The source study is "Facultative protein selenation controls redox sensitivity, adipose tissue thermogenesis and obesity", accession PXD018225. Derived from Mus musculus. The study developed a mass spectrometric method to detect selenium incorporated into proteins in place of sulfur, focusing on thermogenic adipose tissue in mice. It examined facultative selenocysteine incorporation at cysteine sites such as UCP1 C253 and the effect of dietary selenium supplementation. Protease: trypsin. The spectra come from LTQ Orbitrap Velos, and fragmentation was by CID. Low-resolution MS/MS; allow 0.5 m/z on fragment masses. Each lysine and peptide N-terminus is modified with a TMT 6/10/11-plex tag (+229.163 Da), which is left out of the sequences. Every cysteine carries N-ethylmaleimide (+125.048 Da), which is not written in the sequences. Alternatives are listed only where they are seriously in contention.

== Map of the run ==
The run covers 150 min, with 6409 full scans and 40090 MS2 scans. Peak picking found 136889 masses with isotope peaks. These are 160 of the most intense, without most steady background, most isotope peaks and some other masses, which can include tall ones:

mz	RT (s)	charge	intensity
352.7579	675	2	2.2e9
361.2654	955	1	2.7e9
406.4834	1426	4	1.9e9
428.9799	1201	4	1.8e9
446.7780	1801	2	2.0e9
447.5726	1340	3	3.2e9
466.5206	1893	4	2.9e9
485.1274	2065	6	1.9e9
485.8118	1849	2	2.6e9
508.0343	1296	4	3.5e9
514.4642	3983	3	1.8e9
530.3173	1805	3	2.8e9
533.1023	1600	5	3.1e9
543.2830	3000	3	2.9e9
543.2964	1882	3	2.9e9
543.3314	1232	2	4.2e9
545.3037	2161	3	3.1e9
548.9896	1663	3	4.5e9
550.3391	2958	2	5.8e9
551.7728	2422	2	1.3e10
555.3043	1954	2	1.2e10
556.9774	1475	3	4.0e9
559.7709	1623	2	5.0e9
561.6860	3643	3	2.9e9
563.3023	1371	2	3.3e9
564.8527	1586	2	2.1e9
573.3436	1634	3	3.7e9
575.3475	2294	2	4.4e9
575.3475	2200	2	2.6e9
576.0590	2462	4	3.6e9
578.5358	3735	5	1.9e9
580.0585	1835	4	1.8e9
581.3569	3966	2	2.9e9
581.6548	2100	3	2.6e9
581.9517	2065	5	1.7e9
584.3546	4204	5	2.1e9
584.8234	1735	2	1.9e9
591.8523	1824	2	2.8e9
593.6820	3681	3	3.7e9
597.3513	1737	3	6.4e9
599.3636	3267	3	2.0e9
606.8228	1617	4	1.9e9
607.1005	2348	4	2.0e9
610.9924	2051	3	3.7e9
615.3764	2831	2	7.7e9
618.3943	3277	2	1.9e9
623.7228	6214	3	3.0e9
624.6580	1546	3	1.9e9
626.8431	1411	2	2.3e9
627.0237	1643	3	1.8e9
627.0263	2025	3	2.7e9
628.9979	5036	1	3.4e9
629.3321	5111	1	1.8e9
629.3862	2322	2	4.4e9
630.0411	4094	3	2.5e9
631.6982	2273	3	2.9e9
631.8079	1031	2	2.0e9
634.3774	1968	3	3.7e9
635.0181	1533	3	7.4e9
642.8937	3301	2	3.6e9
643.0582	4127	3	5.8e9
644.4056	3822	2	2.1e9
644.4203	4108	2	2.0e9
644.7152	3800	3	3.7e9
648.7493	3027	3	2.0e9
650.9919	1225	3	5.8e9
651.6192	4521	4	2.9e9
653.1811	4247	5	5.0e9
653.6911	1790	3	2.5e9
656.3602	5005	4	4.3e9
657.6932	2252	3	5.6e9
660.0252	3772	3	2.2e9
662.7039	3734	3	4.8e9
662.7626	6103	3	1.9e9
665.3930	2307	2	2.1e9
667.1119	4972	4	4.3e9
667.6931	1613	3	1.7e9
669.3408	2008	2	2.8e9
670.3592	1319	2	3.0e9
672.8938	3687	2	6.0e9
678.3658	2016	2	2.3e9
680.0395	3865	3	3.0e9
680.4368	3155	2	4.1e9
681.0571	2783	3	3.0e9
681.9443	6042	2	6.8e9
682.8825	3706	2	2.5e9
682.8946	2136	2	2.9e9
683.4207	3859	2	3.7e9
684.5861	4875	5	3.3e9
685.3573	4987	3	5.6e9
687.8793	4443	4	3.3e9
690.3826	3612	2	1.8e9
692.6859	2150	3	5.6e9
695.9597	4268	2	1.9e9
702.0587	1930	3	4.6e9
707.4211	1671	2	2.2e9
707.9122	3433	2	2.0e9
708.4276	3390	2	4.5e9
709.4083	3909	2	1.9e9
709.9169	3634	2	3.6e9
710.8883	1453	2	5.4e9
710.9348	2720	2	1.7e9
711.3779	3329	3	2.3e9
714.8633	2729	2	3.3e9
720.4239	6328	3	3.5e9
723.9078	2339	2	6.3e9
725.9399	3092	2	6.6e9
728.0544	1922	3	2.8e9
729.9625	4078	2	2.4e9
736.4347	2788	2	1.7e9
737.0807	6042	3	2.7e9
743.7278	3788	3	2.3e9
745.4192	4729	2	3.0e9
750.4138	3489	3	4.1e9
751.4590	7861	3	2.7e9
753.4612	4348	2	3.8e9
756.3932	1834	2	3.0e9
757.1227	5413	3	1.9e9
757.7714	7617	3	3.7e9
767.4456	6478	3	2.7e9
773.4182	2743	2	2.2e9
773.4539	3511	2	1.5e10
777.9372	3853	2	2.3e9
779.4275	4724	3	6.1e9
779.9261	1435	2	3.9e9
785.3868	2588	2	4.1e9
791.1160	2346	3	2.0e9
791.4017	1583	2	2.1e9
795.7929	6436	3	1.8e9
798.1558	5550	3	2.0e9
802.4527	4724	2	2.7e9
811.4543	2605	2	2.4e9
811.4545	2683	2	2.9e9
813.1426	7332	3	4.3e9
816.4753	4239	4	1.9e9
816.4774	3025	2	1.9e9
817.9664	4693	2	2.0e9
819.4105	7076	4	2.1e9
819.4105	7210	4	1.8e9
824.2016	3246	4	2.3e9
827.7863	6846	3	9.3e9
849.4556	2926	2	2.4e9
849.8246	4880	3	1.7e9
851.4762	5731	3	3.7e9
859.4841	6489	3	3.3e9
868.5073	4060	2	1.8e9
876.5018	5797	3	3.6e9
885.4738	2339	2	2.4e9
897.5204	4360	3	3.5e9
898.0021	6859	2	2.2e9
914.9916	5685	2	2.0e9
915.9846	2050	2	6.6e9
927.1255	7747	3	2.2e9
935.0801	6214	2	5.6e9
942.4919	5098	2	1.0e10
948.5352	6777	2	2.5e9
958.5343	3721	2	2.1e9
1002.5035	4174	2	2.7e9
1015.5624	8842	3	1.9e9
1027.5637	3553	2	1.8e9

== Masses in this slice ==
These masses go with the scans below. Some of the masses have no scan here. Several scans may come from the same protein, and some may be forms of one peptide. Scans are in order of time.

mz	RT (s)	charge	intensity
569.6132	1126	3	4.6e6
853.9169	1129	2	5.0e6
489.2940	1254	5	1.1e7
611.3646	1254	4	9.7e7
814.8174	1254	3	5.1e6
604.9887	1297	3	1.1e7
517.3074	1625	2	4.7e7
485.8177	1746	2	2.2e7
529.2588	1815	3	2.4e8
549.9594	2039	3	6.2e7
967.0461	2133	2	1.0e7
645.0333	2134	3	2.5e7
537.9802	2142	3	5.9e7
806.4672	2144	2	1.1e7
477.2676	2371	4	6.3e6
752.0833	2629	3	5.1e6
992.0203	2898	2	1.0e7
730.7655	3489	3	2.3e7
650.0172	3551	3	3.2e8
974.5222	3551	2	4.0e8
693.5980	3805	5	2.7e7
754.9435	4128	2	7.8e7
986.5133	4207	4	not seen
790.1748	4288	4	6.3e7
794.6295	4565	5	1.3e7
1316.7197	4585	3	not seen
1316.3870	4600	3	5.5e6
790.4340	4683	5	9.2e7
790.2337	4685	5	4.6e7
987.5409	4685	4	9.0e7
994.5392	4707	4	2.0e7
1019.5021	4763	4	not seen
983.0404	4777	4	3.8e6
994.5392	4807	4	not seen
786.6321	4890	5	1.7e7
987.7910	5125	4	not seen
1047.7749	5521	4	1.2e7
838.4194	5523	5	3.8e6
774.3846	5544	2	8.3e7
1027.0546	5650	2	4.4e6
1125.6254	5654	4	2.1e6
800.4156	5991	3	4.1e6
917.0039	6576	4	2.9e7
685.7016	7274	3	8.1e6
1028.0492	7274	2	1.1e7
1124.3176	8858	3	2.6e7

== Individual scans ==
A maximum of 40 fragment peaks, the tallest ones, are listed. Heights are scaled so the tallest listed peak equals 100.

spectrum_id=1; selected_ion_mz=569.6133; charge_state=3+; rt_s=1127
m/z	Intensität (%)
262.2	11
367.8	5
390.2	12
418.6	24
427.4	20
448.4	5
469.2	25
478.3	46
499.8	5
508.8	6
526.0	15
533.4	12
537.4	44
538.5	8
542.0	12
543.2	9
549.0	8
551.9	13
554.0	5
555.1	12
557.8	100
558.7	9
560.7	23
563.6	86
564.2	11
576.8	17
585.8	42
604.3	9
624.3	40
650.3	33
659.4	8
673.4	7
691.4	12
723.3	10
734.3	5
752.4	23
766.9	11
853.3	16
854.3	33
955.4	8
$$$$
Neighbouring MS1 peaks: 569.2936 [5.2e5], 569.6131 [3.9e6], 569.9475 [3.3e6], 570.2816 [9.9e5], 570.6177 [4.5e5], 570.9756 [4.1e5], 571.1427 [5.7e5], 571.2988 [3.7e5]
Likeliest peptide: SASESYTQSFQSR (secure)
Fragment matches: 563.6 precursor-H2O+++, 478.3 b_7++, 537.4 y_4, 585.8 b_9++, 624.3 y_5, 650.3 b_10-H2O++, 854.3 b_6, 469.2 b_7-H2O++, 752.4 y_6, 427.4 y_7++, 576.8 b_9-H2O++, 853.3 y_7, 390.2 y_3, 533.4 b_8-H2O++, 691.4 b_5, 766.9 b_12++, 262.2 y_2, 723.3 b_11++, 604.3 b_4, 538.5 y_4 M+1, 955.4 b_7, 659.4 b_10++, 673.4 b_5-H2O, 508.8 y_8++, 734.3 y_6-H2O, 367.8 y_6-H2O++, 499.8 y_8-H2O++

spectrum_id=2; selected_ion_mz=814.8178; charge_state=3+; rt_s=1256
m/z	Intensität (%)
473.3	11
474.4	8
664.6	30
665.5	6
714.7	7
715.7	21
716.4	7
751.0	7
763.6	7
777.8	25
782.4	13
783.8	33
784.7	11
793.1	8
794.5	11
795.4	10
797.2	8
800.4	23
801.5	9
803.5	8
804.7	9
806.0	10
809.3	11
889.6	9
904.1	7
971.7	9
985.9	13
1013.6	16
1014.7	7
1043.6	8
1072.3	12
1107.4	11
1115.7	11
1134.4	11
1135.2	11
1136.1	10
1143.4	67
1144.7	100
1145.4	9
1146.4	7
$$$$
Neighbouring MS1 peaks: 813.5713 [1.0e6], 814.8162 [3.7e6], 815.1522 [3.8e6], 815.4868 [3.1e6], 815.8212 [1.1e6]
Likeliest peptide: AGSSKPEASRPLTTGAPK (probable)
Fragment matches: 664.6 y_11++, 777.8 y_13++, 715.7 b_10++, 1013.6 y_8, 985.9 b_16++, 1115.7 b_7, 473.3 y_2, 889.6 b_5, 803.5 y_6, 1014.7 y_8 M+1

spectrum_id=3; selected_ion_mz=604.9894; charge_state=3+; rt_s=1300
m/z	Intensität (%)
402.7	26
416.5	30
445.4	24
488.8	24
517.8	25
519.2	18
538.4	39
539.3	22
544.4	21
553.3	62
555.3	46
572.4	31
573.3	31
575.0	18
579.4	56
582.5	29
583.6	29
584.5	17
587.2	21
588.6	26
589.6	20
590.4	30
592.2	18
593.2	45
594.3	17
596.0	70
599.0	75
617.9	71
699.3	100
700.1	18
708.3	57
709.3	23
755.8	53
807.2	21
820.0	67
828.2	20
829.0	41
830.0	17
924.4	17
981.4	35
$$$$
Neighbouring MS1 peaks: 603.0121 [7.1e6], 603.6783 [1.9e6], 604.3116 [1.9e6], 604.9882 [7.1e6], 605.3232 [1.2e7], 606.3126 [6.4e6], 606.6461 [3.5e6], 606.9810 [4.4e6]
Likeliest peptide: RSVPYGSEEYLQR (secure)
Fragment matches: 699.3 b_10++, 599.0 precursor-H2O+++, 617.9 b_9++, 820.0 b_12++, 553.3 b_8++, 708.3 y_5, 579.4 y_4, 755.8 b_11++, 981.4 y_8, 572.4 b_3, 416.5 y_3, 445.4 b_6++ or a_2, 488.8 b_7++, 709.3 y_5 M+1, 544.4 a_3 or b_8-H2O++, 924.4 y_7

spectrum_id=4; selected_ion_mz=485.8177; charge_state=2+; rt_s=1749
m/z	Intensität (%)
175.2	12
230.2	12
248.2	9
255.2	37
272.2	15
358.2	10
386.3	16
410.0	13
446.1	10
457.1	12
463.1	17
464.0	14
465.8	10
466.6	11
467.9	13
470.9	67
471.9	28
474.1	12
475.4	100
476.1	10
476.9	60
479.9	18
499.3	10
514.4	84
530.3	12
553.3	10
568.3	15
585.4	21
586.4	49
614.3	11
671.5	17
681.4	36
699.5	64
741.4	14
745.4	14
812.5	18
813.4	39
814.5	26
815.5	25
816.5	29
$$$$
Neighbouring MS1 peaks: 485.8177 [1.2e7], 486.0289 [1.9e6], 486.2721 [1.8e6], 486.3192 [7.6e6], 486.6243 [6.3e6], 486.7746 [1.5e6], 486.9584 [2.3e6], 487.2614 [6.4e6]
Likeliest peptide: GVIISPR (favoured); else GVISIPR (outside chance)
Fragment matches for the leading candidate: 699.5 b_5, 476.9 precursor-H2O++, 255.2 y_2-NH3, 681.4 b_5-H2O, 585.4 y_5, 671.5 a_5, 386.3 b_2, 272.2 y_2, 175.2 y_1, 499.3 b_3

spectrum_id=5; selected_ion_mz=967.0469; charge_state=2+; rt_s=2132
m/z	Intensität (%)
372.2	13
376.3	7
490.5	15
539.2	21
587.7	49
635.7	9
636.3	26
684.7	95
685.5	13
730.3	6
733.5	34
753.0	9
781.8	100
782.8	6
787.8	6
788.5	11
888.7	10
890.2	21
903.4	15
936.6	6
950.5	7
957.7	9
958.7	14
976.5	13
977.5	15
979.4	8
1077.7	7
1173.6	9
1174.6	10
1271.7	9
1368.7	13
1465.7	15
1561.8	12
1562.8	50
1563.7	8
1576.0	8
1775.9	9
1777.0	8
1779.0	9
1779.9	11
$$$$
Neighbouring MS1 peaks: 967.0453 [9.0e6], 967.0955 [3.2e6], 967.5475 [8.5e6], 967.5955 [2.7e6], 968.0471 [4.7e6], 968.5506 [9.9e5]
Likeliest peptide: AAPPPPPPPPPLESSPR (probable)
Fragment matches: 781.8 y_15++, 684.7 y_13++, 587.7 y_11++, 539.2 y_10++, 490.5 y_9++, 372.2 b_2, 1561.8 y_15, 1173.6 y_11, 979.4 y_9, 936.6 b_8-H2O

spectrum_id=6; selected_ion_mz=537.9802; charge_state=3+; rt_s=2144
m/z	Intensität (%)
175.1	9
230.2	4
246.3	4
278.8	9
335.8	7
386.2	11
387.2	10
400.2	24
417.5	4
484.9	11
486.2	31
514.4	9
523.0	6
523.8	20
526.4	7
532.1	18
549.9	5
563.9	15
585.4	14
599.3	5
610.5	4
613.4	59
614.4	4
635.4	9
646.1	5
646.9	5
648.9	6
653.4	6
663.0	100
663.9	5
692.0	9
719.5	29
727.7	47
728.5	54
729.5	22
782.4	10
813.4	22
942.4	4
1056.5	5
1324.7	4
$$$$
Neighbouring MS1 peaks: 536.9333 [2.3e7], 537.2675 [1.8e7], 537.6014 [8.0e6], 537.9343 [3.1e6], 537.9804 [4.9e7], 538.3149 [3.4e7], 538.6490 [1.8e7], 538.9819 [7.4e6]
Likeliest peptide: IGRNECVVVIR (secure)
Fragment matches: 663.0 b_9++, 613.4 b_8++, 486.2 y_4, 719.5 b_10++, 400.2 b_2 or b_5++, 813.4 y_6, 532.1 precursor-H2O+++, 563.9 b_7++, 585.4 y_5, 387.2 y_3, 782.4 b_5-NH3, 514.4 b_6++, 635.4 y_10++, 175.1 y_1, 278.8 b_3++, 335.8 b_4++, 653.4 b_4-NH3, 1056.5 y_8, 1324.7 b_9, 942.4 y_7

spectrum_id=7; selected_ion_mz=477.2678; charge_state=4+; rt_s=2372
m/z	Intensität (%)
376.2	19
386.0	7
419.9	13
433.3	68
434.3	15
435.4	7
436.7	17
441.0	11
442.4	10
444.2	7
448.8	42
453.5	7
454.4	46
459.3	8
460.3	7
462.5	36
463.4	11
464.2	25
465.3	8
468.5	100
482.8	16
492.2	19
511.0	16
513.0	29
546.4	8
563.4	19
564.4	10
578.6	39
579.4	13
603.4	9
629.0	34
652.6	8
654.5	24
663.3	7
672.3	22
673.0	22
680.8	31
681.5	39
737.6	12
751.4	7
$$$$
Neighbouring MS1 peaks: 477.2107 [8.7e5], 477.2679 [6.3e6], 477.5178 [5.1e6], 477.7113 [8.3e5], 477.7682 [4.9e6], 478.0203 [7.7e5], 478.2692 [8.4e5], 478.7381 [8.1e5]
Likeliest peptide: FSVSTMHHFGLGK (secure)
Fragment matches: 433.3 y_2, 454.4 b_10+++, 448.8 y_10+++, 578.6 y_8++ or b_8++, 629.0 y_9++, 680.8 b_10++, 513.0 y_7++, 464.2 b_2, 563.4 b_3, 376.2 y_1, 434.3 y_2 M+1, 737.6 b_11++, 603.4 y_4, 546.4 y_3, 465.3 b_2 M+1, 652.6 b_9++, 663.3 y_10-H2O++, 386.0 y_8+++, 751.4 b_5, 444.2 y_6++

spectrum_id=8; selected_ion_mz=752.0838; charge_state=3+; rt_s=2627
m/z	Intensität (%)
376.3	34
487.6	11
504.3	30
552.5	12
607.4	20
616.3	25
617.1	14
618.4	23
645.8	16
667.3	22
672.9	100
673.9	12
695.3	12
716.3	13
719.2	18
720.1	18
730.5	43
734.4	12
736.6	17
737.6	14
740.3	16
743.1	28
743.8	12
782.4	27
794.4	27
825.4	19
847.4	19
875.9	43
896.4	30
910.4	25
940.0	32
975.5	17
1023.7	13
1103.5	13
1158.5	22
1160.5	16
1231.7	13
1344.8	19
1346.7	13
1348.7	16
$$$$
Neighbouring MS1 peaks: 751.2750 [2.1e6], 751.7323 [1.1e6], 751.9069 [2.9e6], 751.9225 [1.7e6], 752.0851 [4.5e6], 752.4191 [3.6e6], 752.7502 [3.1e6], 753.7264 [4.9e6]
Likeliest peptide: QIFTQQQQLQDYQK (secure)
Fragment matches: 672.9 b_9++, 875.9 b_12++, 376.3 y_1, 940.0 b_13++, 504.3 y_2, 782.4 y_4, 794.4 b_11++, 910.4 y_5, 616.3 b_8++, 618.4 b_3, 667.3 y_3, 607.4 b_8-H2O++, 1344.8 b_9, 847.4 b_5, 975.5 b_6, 1103.5 b_7, 1023.7 y_6, 1231.7 b_8, 695.3 y_9-H2O++, 552.5 b_7++

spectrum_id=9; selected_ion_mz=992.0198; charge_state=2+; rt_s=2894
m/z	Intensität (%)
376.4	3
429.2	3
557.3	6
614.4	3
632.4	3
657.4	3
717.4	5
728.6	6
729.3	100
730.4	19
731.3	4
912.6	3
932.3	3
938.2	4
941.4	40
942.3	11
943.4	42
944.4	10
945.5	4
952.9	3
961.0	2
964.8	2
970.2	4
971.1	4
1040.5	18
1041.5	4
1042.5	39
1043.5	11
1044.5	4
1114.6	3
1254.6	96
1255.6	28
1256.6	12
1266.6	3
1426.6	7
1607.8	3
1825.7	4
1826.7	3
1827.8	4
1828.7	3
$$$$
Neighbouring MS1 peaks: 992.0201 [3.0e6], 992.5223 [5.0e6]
Likeliest peptide: AGAQGDPDVPECLK (secure)
Fragment matches: 729.3 b_6, 1254.6 y_8, 943.4 y_5, 941.4 b_8, 1042.5 y_6, 1255.6 y_8 M+1, 730.4 b_6 M+1, 1040.5 b_9, 1043.5 y_6 M+1, 942.3 b_8 M+1, 944.4 y_5 M+1, 1426.6 y_10, 557.3 b_4, 717.4 y_3, 1041.5 b_9 M+1, 1266.6 b_11, 376.4 y_1, 614.4 b_5, 429.2 b_3

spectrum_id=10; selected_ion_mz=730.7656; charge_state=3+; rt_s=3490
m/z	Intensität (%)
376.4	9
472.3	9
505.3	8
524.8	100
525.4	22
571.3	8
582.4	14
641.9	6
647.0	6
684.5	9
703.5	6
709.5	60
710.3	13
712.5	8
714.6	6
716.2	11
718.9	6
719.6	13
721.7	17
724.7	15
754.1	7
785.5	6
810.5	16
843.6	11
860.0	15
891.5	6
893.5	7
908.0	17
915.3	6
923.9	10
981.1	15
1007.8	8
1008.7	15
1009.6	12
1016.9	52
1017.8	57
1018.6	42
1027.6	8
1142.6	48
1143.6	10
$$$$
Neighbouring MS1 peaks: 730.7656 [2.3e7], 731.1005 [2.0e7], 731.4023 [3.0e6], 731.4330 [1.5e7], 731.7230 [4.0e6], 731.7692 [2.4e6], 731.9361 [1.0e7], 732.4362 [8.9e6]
Likeliest peptide: NQVLTLEDWKEK (secure)
Fragment matches: 524.8 y_4++, 1142.6 b_8, 908.0 b_11++, 810.5 y_9++, 724.7 precursor-H2O+++, 860.0 y_10++, 582.4 y_5++, 843.6 b_10++, 1143.6 b_8 M+1, 923.9 y_11++, 684.5 b_4, 376.4 y_1, 472.3 b_2, 1027.6 b_7, 571.3 b_3, 505.3 y_2, 754.1 y_8++, 785.5 b_5, 703.5 y_7++, 915.3 y_11-H2O++, 647.0 y_6++

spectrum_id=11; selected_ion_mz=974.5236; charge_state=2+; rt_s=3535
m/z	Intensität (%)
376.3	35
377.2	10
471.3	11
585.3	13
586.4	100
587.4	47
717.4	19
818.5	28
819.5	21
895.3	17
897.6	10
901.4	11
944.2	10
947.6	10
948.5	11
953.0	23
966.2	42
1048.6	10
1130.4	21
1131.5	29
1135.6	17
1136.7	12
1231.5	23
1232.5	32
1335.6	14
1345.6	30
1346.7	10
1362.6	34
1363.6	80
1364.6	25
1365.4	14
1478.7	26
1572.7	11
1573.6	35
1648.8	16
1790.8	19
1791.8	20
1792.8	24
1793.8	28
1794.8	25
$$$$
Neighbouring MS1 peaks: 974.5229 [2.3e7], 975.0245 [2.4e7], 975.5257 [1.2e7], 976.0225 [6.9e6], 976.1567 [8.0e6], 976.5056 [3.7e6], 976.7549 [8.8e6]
Likeliest peptide: AGLNCSTETMPIK (secure)
Fragment matches: 586.4 y_3, 1363.6 y_9, 587.4 y_3 M+1, 376.3 y_1, 1362.6 b_10, 1345.6 b_10-NH3 or y_9-H2O, 818.5 y_5, 1364.6 y_9 M+1, 1231.5 b_9, 1130.4 b_8, 717.4 y_4, 1135.6 y_8, 585.3 b_4, 1136.7 y_8 M+1, 1572.7 b_12, 471.3 b_3, 947.6 y_6, 377.2 y_1 M+1, 1048.6 y_7

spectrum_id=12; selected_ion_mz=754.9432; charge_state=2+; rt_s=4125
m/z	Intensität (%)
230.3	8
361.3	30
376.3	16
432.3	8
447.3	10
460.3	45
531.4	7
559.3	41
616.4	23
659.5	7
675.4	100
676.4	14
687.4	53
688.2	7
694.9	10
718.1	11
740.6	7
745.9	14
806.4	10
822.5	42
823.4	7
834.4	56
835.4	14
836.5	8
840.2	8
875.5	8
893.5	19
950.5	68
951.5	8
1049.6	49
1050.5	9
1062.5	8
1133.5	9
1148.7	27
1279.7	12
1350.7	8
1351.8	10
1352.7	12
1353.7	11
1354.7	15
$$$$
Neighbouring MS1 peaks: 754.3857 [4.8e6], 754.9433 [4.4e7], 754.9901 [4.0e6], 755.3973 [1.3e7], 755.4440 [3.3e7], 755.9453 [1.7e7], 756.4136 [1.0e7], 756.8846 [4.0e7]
Likeliest peptide: MVVGAFPMAK (secure)
Fragment matches: 675.4 y_4, 950.5 y_7, 834.4 b_6, 687.4 b_5, 1049.6 y_8, 460.3 b_2, 822.5 y_5, 559.3 b_3, 361.3 b_1, 1148.7 y_9, 616.4 b_4, 893.5 y_6, 376.3 y_1, 676.4 y_4 M+1, 745.9 precursor-H2O++, 835.4 b_6 M+1, 447.3 y_2, 806.4 a_6, 1133.5 b_9, 1050.5 y_8 M+1, 432.3 a_2, 951.5 y_7 M+1, 1062.5 b_8, 875.5 y_6-H2O, 688.2 b_5 M+1, 823.4 y_5 M+1, 659.5 a_5, 531.4 a_3

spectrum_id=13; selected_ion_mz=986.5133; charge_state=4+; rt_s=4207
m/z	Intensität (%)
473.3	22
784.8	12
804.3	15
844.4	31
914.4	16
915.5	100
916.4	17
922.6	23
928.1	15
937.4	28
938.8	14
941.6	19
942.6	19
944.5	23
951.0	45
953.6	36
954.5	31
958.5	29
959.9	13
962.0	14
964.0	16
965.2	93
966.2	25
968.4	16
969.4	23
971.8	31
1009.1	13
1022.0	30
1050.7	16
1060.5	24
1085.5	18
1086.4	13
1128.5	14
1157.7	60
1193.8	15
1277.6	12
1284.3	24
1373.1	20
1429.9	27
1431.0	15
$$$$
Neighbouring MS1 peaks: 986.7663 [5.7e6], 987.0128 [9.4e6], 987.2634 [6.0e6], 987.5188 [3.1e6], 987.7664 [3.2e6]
Likeliest peptide: N(+0.98)SPPPSSYPSVENTGGAVAGPHPGGSLLPTDEGLPK (uncertain); else NSPPPSSYPSVEN(+0.98)TGGAVAGPHPGGSLLPTDEGLPK (outside chance)
Fragment matches for the leading candidate: 1157.7 b_9, 951.0 y_17++, 844.4 b_14++, 1022.0 b_19++, 1429.9 b_28++, 1060.5 b_8, 922.6 y_16++, 473.3 y_2, 1373.1 b_27++, 1085.5 y_8, 1050.7 b_20++, 1128.5 y_22++, 962.0 y_28+++, 1086.4 y_8 M+1

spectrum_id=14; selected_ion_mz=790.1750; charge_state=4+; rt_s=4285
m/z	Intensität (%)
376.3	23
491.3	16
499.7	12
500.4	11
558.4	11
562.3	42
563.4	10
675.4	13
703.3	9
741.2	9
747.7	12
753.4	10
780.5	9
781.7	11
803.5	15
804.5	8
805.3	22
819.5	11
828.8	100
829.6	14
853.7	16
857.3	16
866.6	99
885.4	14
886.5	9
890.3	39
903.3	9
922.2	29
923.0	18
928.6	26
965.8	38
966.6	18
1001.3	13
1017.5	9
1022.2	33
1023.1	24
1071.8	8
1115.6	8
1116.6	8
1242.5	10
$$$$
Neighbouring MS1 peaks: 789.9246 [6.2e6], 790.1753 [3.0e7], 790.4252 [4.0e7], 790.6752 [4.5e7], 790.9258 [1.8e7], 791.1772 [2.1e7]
Likeliest peptide: QAVM(+15.99)LPEGEDLNEWIAVNSVPFPK (uncertain); else THM(+15.99)NSSITAFKVGSFWRSESAALR (outside chance)
Fragment matches for the leading candidate: 922.2 y_14++, 376.3 y_1, 885.4 b_6 or y_6-H2O, 675.4 b_4, 500.4 a_3, 1242.5 y_20++, 903.3 y_6, 1017.5 y_7

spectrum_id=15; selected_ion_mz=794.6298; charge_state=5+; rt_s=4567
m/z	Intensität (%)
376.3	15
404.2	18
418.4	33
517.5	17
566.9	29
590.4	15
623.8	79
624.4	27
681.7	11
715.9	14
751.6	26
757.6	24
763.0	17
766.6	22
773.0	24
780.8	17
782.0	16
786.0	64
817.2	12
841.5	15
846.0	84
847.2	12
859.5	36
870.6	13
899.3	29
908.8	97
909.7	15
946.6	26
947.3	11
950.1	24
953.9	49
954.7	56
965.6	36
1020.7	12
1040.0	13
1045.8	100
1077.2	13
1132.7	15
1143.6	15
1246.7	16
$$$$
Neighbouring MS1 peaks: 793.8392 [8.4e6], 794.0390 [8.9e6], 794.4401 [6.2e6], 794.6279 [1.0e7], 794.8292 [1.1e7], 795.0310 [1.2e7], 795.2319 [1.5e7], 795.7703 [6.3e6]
Likeliest peptide: no peptide assigned

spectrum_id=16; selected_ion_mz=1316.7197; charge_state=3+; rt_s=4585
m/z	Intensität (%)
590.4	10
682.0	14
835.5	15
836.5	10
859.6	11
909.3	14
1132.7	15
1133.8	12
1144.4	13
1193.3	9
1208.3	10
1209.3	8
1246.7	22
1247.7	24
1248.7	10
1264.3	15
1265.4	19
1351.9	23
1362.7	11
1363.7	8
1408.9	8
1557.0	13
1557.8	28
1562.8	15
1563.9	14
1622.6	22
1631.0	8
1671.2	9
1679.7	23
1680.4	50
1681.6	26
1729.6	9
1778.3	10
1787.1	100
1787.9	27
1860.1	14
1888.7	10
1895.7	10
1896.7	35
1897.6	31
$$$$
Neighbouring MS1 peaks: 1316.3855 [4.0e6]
Likeliest peptide: KTFPTVNPSTGEVICQ(+0.98)VAEGNKEDVDK (uncertain); else KTFPTVNPSTGEVICQVAEGN(+0.98)KEDVDK (outside chance)
Fragment matches for the leading candidate: 1787.1 b_26++, 1680.4 b_24++, 1681.6 y_26++, 1351.9 y_20++, 1622.6 b_23++, 1246.7 b_7, 835.5 b_3, 1562.8 y_10, 1132.7 b_6, 682.0 y_8++, 909.3 b_13++, 1563.9 y_10 M+1, 1144.4 b_16++, 1133.8 b_6 M+1, 859.6 b_12++, 1362.7 y_8, 590.4 y_3, 836.5 b_3 M+1, 1729.6 b_25++, 1408.9 y_21++, 1363.7 y_8 M+1, 1631.0 y_25++

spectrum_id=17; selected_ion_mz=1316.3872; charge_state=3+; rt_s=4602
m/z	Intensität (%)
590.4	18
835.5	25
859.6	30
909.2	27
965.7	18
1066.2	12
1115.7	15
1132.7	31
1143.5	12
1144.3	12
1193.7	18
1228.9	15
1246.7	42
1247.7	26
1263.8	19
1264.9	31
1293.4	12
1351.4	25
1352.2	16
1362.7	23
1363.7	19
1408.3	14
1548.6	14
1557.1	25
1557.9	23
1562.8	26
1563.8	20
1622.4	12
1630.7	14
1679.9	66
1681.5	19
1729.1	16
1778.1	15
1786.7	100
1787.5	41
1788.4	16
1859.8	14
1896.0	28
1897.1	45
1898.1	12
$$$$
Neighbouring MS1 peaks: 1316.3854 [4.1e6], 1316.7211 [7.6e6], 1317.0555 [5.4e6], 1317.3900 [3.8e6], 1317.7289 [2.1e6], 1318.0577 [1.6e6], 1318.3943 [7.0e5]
Likeliest peptide: KTFPTVNPSTGEVICQVAEGNKEDVDK (secure)
Fragment matches: 1786.7 b_26++, 1246.7 b_7, 1132.7 b_6, 859.6 b_12++, 909.2 b_13++, 1247.7 b_7 M+1, 1562.8 y_10, 1557.1 y_24++ or b_22++, 835.5 b_3, 1351.4 y_20++, 1362.7 y_8, 1563.8 y_10 M+1, 1363.7 y_8 M+1, 965.7 b_14++, 590.4 y_3, 1729.1 b_25++, 1228.9 b_18++, 1115.7 y_15++ or b_6-NH3, 1630.7 y_25++, 1408.3 y_21++, 1066.2 y_14++, 1622.4 b_23++, 1143.5 b_16++, 1293.4 b_19++

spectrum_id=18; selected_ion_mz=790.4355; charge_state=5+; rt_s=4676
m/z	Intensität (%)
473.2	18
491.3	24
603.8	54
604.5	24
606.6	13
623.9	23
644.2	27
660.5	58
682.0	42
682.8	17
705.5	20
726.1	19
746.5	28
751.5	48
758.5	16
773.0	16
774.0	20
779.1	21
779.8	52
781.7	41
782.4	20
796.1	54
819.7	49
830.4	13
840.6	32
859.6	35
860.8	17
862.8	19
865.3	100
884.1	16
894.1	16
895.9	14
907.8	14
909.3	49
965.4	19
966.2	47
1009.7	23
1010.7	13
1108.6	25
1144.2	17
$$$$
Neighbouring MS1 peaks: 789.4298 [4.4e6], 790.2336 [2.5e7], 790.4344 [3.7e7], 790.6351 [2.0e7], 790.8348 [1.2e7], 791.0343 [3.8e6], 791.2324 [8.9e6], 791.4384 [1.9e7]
Likeliest peptide: KTFPTVNPSTGEVICQVAEGNKEDVDK isolated at M+1 (probable)
Fragment matches: 660.5 a_2, 909.3 b_13++, 682.0 y_8++, 859.6 b_12++, 746.5 y_9++, 491.3 y_2, 623.9 b_7++, 1009.7 y_13++, 705.5 y_4, 473.2 y_2-H2O

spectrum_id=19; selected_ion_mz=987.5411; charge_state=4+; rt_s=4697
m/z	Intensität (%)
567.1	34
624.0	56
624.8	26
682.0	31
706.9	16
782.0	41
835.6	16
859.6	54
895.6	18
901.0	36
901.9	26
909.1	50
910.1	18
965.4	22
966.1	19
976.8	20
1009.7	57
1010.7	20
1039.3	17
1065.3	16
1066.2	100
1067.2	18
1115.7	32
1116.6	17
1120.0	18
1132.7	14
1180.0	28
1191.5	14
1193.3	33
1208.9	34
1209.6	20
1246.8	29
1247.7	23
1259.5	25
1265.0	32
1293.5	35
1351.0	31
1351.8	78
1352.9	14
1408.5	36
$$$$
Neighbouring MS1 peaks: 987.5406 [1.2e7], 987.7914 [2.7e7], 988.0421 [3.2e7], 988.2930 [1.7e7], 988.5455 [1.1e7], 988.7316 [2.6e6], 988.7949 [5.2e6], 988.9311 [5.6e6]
The same neutral mass as scan 17, at another charge, but 2 min later. The peaks in common include that scan's b_7, b_12++, b_13++, b_14++, b_19++, y_14++, y_20++ and y_21++.
Likeliest peptide: KTFPTVNPSTGEVICQVAEGNKEDVDK (secure)
Fragment matches: 1066.2 y_14++, 1009.7 y_13++, 624.0 b_7++, 859.6 b_12++, 909.1 b_13++, 782.0 y_10++, 1408.5 y_21++, 1293.5 b_19++, 1208.9 y_17++, 567.1 b_6++, 1193.3 b_17++, 1115.7 y_15++, 1351.0 y_20++, 682.0 y_8++, 1246.8 b_7, 1180.0 y_16++, 1259.5 y_18++, 1247.7 b_7 M+1, 965.4 b_14++, 1120.0 b_24+++, 835.6 b_3, 1191.5 b_26+++ or y_6, 1132.7 b_6

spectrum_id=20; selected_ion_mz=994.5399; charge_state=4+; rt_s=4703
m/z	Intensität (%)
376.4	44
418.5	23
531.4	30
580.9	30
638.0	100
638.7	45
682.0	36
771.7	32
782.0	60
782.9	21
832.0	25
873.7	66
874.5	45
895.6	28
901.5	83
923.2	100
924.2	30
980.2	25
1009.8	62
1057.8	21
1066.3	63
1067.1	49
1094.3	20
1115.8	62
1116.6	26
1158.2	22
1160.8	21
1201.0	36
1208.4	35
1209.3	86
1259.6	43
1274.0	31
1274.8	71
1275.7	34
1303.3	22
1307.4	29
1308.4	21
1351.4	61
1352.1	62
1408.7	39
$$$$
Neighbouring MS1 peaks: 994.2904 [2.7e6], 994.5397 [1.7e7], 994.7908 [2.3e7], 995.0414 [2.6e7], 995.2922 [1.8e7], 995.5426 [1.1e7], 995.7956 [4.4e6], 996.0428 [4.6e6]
Relative to scan 17, the neutral mass is about 27.99 Da heavier. The peaks in common include scan 17's y_14++, y_20++ and y_21++. Shifted by that mass, divided by the ion's charge: that scan's b_6 to 1160.8, b_7 to 1274.8, b_12++ to 873.7, b_13++ to 923.2, b_19++ to 1307.4.
Likeliest peptide: KTFPT(+27.99)VNPSTGEVICQVAEGNKEDVDK (uncertain); else KT(+27.99)FPTVNPSTGEVICQVAEGNKEDVDK (outside chance)
Fragment matches for the leading candidate: 638.0 b_7++, 923.2 b_13++, 901.5 y_20+++, 1274.8 b_7, 873.7 b_12++, 1066.3 y_14++, 1115.8 y_15++, 1009.8 y_13++, 1351.4 y_20++, 782.0 y_10++, 376.4 y_1, 1259.6 y_18++, 1408.7 y_21++, 682.0 y_8++, 1275.7 b_7 M+1, 580.9 b_6++, 531.4 b_5++, 1307.4 b_19++, 895.6 y_12++, 418.5 b_3++, 1160.8 b_6

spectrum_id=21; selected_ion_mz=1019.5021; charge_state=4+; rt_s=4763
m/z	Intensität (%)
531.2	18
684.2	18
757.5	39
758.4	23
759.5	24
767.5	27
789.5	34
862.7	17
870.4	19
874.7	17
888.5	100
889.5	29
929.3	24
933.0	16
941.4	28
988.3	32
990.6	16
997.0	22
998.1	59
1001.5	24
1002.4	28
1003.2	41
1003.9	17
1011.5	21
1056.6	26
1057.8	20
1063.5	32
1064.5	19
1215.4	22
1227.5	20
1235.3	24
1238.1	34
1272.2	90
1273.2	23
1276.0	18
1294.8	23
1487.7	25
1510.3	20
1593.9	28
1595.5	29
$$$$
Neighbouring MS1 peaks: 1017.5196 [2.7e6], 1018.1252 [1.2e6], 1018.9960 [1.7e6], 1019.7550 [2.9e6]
Likeliest peptide: SAAATSAVPAPNHQPEVFCNQIFINNEWHDAVSR (probable)
Fragment matches: 888.5 b_8, 1272.2 y_20++, 1003.2 b_18++, 1238.1 b_21++, 789.5 b_7, 1063.5 y_26+++, 889.5 b_8 M+1, 1056.6 b_10, 1487.7 y_12, 929.3 b_17++, 1294.8 b_22++, 1215.4 b_30+++ or y_19-NH3++, 1057.8 b_10 M+1, 1227.5 y_10, 1510.3 y_24++, 870.4 y_7, 684.2 y_6

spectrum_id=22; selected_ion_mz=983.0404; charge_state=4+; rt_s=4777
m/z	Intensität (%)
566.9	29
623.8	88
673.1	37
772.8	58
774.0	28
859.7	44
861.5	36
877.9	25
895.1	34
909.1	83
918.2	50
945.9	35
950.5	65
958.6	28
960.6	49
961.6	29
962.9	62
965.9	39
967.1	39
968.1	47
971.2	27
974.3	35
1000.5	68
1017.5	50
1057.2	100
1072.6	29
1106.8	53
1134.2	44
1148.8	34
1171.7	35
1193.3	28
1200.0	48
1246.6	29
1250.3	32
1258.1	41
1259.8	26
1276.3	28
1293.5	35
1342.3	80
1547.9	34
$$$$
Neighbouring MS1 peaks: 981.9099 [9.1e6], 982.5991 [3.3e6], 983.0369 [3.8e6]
Likeliest peptide: KTFPTVNPSTGEVICQVAEGNKEDVD(-18.01)K (outside chance); else KTFPTVNPSTGEVICQVAEGNKED(-18.01)VDK (outside chance); else KTFPTVNPSTGEVICQVAEGNKE(-18.01)DVDK (outside chance)
Fragment matches for the leading candidate: 1057.2 y_14++, 623.8 b_7++, 909.1 b_13++, 1342.3 y_20++, 1000.5 y_13++, 1106.8 y_15++, 1200.0 y_17++, 859.7 b_12++, 965.9 b_14++, 1293.5 y_19++ or b_19++, 895.1 y_20+++, 1547.9 y_24++, 1250.3 y_18++, 1246.6 b_7, 566.9 b_6++, 1193.3 b_17++

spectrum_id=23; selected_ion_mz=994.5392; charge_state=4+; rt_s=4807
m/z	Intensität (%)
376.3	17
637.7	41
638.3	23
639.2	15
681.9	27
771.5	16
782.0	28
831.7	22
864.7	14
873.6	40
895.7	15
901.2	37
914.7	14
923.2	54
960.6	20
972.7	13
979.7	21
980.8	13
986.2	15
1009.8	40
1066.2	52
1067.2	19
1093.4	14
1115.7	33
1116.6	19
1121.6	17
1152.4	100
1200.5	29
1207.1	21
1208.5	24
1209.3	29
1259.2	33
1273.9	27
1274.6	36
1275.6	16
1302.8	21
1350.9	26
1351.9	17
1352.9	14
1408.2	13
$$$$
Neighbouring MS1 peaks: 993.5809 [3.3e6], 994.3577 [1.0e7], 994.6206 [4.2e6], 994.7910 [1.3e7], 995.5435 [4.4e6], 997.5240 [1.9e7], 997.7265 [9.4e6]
Likeliest peptide: KT(+27.99)FPTVNPSTGEVICQVAEGNKEDVDK (uncertain); else KTFPT(+27.99)VNPSTGEVICQVAEGNKEDVDK (uncertain)
Fragment matches for the leading candidate: 923.2 b_13++, 1066.2 y_14++, 637.7 b_7++, 1009.8 y_13++, 873.6 b_12++, 901.2 y_20+++, 1274.6 b_7, 1259.2 y_18++, 1115.7 y_15++, 782.0 y_10++, 681.9 y_8++, 1208.5 y_17++, 831.7 y_11++, 1207.1 b_17++, 979.7 b_14++, 1302.8 y_19++, 960.6 b_4, 376.3 y_1, 1275.6 b_7 M+1, 1093.4 b_15++, 1408.2 y_21++

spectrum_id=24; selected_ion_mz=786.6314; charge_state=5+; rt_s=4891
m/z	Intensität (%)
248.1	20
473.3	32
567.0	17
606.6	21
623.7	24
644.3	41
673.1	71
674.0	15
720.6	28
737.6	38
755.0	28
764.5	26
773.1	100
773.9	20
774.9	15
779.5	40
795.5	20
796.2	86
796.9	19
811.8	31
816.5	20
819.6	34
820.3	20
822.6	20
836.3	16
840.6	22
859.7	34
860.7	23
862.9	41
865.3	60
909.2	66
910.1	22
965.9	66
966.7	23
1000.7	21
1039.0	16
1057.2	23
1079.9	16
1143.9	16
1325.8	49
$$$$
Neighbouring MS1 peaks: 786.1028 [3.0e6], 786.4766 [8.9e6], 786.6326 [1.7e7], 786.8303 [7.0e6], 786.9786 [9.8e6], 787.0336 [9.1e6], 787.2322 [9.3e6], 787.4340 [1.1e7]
Compared with scan 19, the neutral mass is about 18.01 Da lighter. Recurring here: scan 19's b_6++, b_7++, b_12++, b_13++ and b_14++. Shifted by that mass, divided by the ion's charge: scan 19's y_10++ to 773.1, y_13++ to 1000.7, y_14++ to 1057.2.
Likeliest peptide: KTFPTVNPSTGEVICQVAEGNKEDVD(-18.01)K (favoured); else KTFPTVNPSTGEVICQVAEGNKED(-18.01)VDK (outside chance); else KTFPTVNPSTGEVICQVAEGNKE(-18.01)DVDK (outside chance)
Fragment matches for the leading candidate: 773.1 y_10++, 909.2 b_13++, 965.9 b_14++, 1325.8 b_8-H2O, 862.9 y_19+++, 737.6 y_9++, 859.7 b_12++, 473.3 y_2, 623.7 b_7++, 1057.2 y_14++, 1000.7 y_13++, 816.5 y_5, 822.6 y_11++, 567.0 b_6++, 1079.9 b_15++, 1143.9 b_16++

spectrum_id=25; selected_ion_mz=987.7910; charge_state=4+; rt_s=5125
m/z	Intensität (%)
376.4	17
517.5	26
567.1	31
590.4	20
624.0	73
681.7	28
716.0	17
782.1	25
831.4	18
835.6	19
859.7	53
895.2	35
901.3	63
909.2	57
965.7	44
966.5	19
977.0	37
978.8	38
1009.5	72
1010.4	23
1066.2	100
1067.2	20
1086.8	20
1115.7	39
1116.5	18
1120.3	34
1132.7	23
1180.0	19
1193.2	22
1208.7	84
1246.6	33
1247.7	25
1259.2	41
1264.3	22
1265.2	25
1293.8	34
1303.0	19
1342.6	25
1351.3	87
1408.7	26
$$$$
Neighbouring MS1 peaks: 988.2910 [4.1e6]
Likeliest peptide: KTFPTVNPSTGEVICQVAEGNKEDVDK isolated at M+1 (probable)
Fragment matches: 1066.2 y_14++, 1351.3 y_20++, 1208.7 y_17++, 624.0 b_7++, 1009.5 y_13++, 901.3 y_20+++, 909.2 b_13++, 859.7 b_12++, 965.7 b_14++, 1259.2 y_18++, 1115.7 y_15++, 1120.3 b_24+++, 1246.6 b_7, 567.1 b_6++, 517.5 b_5++, 1247.7 b_7 M+1, 1342.6 y_20-NH3++ or y_20-H2O++, 782.1 y_10++, 1132.7 b_6, 1193.2 b_17++, 590.4 y_3, 1303.0 y_19++, 1180.0 y_16++, 835.6 b_3, 831.4 y_11++, 376.4 y_1, 716.0 b_9++

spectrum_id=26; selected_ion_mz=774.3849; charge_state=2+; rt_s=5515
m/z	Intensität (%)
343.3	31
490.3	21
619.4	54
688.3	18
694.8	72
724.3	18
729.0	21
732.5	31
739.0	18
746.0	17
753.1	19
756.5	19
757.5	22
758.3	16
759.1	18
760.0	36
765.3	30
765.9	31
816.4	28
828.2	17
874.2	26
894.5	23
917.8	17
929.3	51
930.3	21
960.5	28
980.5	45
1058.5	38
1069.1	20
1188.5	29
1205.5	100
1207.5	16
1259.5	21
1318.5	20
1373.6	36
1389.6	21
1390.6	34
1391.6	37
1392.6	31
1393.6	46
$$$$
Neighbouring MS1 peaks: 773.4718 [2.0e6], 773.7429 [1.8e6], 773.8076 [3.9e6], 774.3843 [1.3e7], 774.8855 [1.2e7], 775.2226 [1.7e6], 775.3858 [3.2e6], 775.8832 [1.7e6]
Likeliest peptide: LFELCCANR (secure)
Fragment matches: 1205.5 y_8, 619.4 b_3, 929.3 y_6, 1058.5 y_7, 1373.6 b_8, 732.5 b_4, 343.3 b_1, 765.3 precursor-H2O++, 1188.5 b_6, 960.5 b_5, 816.4 y_5, 490.3 b_2, 1259.5 b_7, 930.3 y_6 M+1

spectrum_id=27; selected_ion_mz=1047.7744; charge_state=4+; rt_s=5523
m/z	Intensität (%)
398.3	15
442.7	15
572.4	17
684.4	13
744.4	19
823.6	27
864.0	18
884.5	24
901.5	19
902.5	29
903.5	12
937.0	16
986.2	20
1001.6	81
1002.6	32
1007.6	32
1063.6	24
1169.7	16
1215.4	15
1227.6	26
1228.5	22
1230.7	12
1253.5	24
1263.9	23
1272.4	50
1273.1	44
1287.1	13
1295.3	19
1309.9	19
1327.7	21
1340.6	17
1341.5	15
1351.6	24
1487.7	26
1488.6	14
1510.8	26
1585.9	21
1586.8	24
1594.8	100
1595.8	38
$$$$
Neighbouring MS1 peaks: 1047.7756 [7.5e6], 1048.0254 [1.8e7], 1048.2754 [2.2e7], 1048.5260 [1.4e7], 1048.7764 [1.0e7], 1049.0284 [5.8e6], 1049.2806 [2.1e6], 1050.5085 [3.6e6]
Relative to scan 21, the neutral mass is about 113.09 Da heavier. The peaks in common include scan 21's y_6, y_10, y_12 and y_20++. Moved by the same mass, divided by the ion's charge: that scan's b_7 to 902.5 (b_8 here), b_8 to 1001.6 (b_9 here), b_10 to 1169.7 (b_11 here), b_17++ to 986.2 (b_18++ here), b_22++ to 1351.6 (b_23++ here).
Likeliest peptide: LSAAATSAVPAPNHQPEVFCNQIFINNEWHDAVSR (probable)
Fragment matches: 1001.6 b_9, 1272.4 y_20++, 1002.6 b_9 M+1, 1007.6 y_24+++, 902.5 b_8, 823.6 b_15++, 1487.7 y_12, 1227.6 y_10, 1586.8 b_27-NH3++ or b_27-H2O++, 884.5 b_8-H2O, 1351.6 b_23++, 1228.5 y_10 M+1, 986.2 b_18++, 744.4 b_6, 1309.9 b_33+++, 572.4 b_4, 1340.6 y_11, 1169.7 b_11, 937.0 b_17++ or y_22+++, 1341.5 y_11 M+1, 1488.6 y_12 M+1, 684.4 y_6, 903.5 b_8 M+1, 1230.7 b_21++

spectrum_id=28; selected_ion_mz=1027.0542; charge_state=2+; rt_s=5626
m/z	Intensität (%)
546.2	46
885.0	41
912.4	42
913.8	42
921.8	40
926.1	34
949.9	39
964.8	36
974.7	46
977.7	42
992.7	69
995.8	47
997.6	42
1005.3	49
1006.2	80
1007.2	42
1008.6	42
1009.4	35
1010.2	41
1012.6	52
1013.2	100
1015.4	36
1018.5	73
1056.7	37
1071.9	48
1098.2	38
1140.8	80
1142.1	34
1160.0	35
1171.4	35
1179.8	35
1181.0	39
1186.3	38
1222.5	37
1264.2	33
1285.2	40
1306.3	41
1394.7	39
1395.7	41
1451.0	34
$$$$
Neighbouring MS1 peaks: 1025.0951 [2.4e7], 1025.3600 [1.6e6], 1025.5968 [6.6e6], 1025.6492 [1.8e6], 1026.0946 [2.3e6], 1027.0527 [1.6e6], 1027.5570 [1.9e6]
Likeliest peptide: SQTLSQMTVMLCK (probable)
Fragment matches: 1018.5 precursor-H2O++, 546.2 b_3, 1395.7 y_9 M+1, 1394.7 y_9, 1179.8 y_7

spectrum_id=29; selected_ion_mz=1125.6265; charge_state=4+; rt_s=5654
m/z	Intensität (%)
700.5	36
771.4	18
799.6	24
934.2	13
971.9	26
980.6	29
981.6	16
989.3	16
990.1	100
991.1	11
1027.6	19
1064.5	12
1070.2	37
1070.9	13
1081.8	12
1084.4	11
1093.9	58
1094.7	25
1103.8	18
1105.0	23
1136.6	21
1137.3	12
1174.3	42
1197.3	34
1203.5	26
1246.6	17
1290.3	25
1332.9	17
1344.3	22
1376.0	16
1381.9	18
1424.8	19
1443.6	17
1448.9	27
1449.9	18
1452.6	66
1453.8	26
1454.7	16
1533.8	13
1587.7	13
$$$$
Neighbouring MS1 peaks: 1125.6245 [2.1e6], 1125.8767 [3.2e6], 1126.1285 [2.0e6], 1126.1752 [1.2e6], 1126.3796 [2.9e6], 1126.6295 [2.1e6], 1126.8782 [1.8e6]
Likeliest peptide: QIFTQQQQLQDYQKKEEDLQAQISFLQEK (probable)
Fragment matches: 1093.9 y_7, 1174.3 b_23+++, 1070.2 b_20+++, 980.6 y_6, 971.9 y_18+++, 1094.7 y_7 M+1, 1136.6 b_22+++, 1027.6 b_19+++, 1381.9 y_28+++, 1103.8 b_7, 981.6 y_6 M+1, 1533.8 y_11, 1587.7 b_11

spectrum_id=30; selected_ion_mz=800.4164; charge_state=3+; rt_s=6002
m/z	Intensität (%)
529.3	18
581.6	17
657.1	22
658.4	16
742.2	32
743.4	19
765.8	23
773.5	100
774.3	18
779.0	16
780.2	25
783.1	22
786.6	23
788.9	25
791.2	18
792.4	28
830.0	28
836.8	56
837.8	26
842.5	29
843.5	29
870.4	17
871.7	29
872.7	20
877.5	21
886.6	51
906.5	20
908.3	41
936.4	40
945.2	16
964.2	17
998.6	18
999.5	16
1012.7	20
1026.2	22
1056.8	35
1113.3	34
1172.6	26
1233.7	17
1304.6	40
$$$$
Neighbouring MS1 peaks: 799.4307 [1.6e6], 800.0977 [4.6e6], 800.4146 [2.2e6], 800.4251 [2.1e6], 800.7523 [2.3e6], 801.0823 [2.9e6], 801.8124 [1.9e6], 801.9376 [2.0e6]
Likeliest peptide: none found

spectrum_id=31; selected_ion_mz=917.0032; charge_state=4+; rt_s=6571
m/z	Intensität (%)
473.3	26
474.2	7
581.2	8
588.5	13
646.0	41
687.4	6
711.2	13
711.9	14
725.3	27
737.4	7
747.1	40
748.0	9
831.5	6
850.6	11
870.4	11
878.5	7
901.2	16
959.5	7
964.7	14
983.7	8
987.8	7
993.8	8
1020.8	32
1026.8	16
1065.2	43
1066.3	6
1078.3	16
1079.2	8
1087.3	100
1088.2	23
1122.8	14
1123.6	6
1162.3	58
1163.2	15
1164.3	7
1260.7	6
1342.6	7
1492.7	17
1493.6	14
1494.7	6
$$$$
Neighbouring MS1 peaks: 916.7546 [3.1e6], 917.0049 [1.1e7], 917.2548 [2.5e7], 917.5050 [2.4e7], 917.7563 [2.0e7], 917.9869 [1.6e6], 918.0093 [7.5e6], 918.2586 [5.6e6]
Likeliest peptide: YPAAVSTLEEMAPGTAFKPVIGDSSVDPK (probable)
Fragment matches: 1087.3 y_17++, 1162.3 b_18++, 646.0 b_10++, 747.1 b_12++, 725.3 y_17+++, 473.3 y_2, 1492.7 b_12, 1078.3 y_17-H2O++, 901.2 b_16-H2O++, 1493.6 b_12 M+1, 1122.8 y_18++, 588.5 y_3, 850.6 y_12++, 983.7 b_17++, 1342.6 y_11, 878.5 y_21+++, 474.2 y_2 M+1, 687.4 y_4

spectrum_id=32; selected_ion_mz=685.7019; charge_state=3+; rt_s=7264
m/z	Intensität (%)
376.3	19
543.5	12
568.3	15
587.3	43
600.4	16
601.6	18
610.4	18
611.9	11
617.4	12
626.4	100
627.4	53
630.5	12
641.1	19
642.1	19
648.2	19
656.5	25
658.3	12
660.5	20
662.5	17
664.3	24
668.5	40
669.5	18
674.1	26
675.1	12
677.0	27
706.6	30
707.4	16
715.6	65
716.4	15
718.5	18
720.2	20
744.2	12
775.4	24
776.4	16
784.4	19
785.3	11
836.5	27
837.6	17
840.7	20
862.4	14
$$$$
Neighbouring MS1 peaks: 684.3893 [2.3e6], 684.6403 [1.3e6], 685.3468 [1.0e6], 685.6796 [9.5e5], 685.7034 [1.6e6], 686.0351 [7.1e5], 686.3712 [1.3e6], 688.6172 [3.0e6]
Likeliest peptide: GILIPLCESGTCTLR (probable)
Fragment matches: 626.4 b_4, 715.6 y_11++, 627.4 b_4 M+1, 836.5 b_6, 775.4 y_6, 720.2 b_11++, 641.1 b_9++, 610.4 y_9++, 718.5 y_5, 837.6 b_6 M+1, 862.4 y_7, 617.4 y_4

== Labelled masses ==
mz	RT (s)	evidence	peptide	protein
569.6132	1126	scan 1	SASESYTQSFQSR	Pi4k2a
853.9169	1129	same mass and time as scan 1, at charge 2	SASESYTQSFQSR	Pi4k2a
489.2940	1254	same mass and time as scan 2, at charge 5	AGSSKPEASRPLTTGAPK	Ndufv3
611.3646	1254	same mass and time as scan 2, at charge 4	AGSSKPEASRPLTTGAPK	Ndufv3
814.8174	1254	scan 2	AGSSKPEASRPLTTGAPK	Ndufv3
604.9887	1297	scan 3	RSVPYGSEEYLQR	Adck1
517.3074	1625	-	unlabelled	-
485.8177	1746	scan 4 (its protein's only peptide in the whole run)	GVIISPR (uncertain)	Mypop, if the peptide is right (rests on one peptide)
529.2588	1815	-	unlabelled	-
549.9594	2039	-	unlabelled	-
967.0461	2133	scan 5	AAPPPPPPPPPLESSPR	Ubr4
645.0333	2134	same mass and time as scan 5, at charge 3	AAPPPPPPPPPLESSPR	Ubr4
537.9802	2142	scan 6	IGRNECVVVIR	Eif2s1
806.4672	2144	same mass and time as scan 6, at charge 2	IGRNECVVVIR	Eif2s1
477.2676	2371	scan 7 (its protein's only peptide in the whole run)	FSVSTMHHFGLGK	Cyp2d22 (rests on one peptide)
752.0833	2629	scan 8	QIFTQQQQLQDYQK	Akap9
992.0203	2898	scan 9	AGAQGDPDVPECLK	Ubr4
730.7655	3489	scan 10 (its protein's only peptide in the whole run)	NQVLTLEDWKEK	Tpmt (rests on one peptide)
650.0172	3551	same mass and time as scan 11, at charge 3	AGLNCSTETMPIK	Eif2s1
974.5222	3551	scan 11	AGLNCSTETMPIK	Eif2s1
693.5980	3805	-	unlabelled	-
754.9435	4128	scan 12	MVVGAFPMAK	Opa3
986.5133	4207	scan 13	N(+0.98)SPPPSSYPSVENTGGAVAGPHPGGSLLPTDEGLPK (only a guess)	Ndufv3, if the peptide is right
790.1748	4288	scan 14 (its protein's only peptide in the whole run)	QAVM(+15.99)LPEGEDLNEWIAVNSVPFPK (uncertain)	Mob1a, if the peptide is right (rests on one peptide)
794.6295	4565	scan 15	unlabelled	-
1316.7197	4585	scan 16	KTFPTVNPSTGEVICQ(+0.98)VAEGNKEDVDK (only a guess)	Aldh2, if the peptide is right
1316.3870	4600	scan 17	KTFPTVNPSTGEVICQVAEGNKEDVDK	Aldh2
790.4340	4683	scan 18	KTFPTVNPSTGEVICQVAEGNKEDVDK isolated at M+1	Aldh2
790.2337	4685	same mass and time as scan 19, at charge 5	KTFPTVNPSTGEVICQVAEGNKEDVDK	Aldh2
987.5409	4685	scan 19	KTFPTVNPSTGEVICQVAEGNKEDVDK	Aldh2
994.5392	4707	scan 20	KTFPT(+27.99)VNPSTGEVICQVAEGNKEDVDK (site uncertain)	Aldh2
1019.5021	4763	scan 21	SAAATSAVPAPNHQPEVFCNQIFINNEWHDAVSR	Aldh2
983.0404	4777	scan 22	KTFPTVNPSTGEVICQVAEGNKEDVD(-18.01)K (only a guess)	Aldh2, if the peptide is right
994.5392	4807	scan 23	KT(+27.99)FPTVNPSTGEVICQVAEGNKEDVDK (site uncertain)	Aldh2
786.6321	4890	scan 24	KTFPTVNPSTGEVICQVAEGNKEDVD(-18.01)K (site uncertain)	Aldh2
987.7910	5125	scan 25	KTFPTVNPSTGEVICQVAEGNKEDVDK isolated at M+1	Aldh2
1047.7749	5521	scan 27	LSAAATSAVPAPNHQPEVFCNQIFINNEWHDAVSR	Aldh2
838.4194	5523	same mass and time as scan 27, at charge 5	LSAAATSAVPAPNHQPEVFCNQIFINNEWHDAVSR	Aldh2
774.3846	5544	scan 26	LFELCCANR	Adck1
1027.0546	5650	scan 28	SQTLSQMTVMLCK	Fam114a2
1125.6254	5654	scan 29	QIFTQQQQLQDYQKKEEDLQAQISFLQEK	Akap9
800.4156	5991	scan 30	unlabelled	-
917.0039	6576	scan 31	YPAAVSTLEEMAPGTAFKPVIGDSSVDPK	Dhtkd1
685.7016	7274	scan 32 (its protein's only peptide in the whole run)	GILIPLCESGTCTLR	Bysl (rests on one peptide)
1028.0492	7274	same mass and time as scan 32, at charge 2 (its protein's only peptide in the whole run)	GILIPLCESGTCTLR	Bysl (rests on one peptide)
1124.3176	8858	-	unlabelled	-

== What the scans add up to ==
- Scans 3 and 26: 2 peptides of AarF domain-containing protein kinase 1 (Adck1, Q9D0L4). These scans cover residues 58-70 and 82-90 of its 525 residues.
- Scans 5 and 9: 2 peptides of E3 ubiquitin-protein ligase UBR4 (Ubr4, A2AN08). These scans cover residues 606-622 and 768-781 of its 5180 residues.
- Scans 6 and 11: 2 peptides of Eukaryotic translation initiation factor 2 subunit 1 (Eif2s1, Q6ZWX6). These scans cover residues 65-75 and 214-226 of its 315 residues.
- Scans 8 and 29: 2 peptides of A-kinase anchor protein 9 (Akap9, Q70FJ1). These scans cover residues 255-283 of its 3797 residues.
- Scans 17, 18, 19, 20, 21, 23, 24, 25 and 27: 3 peptides of Aldehyde dehydrogenase, mitochondrial (Aldh2, P47738). These scans cover residues 19-80 of its 519 residues. Scans 16 and 22 may belong here too.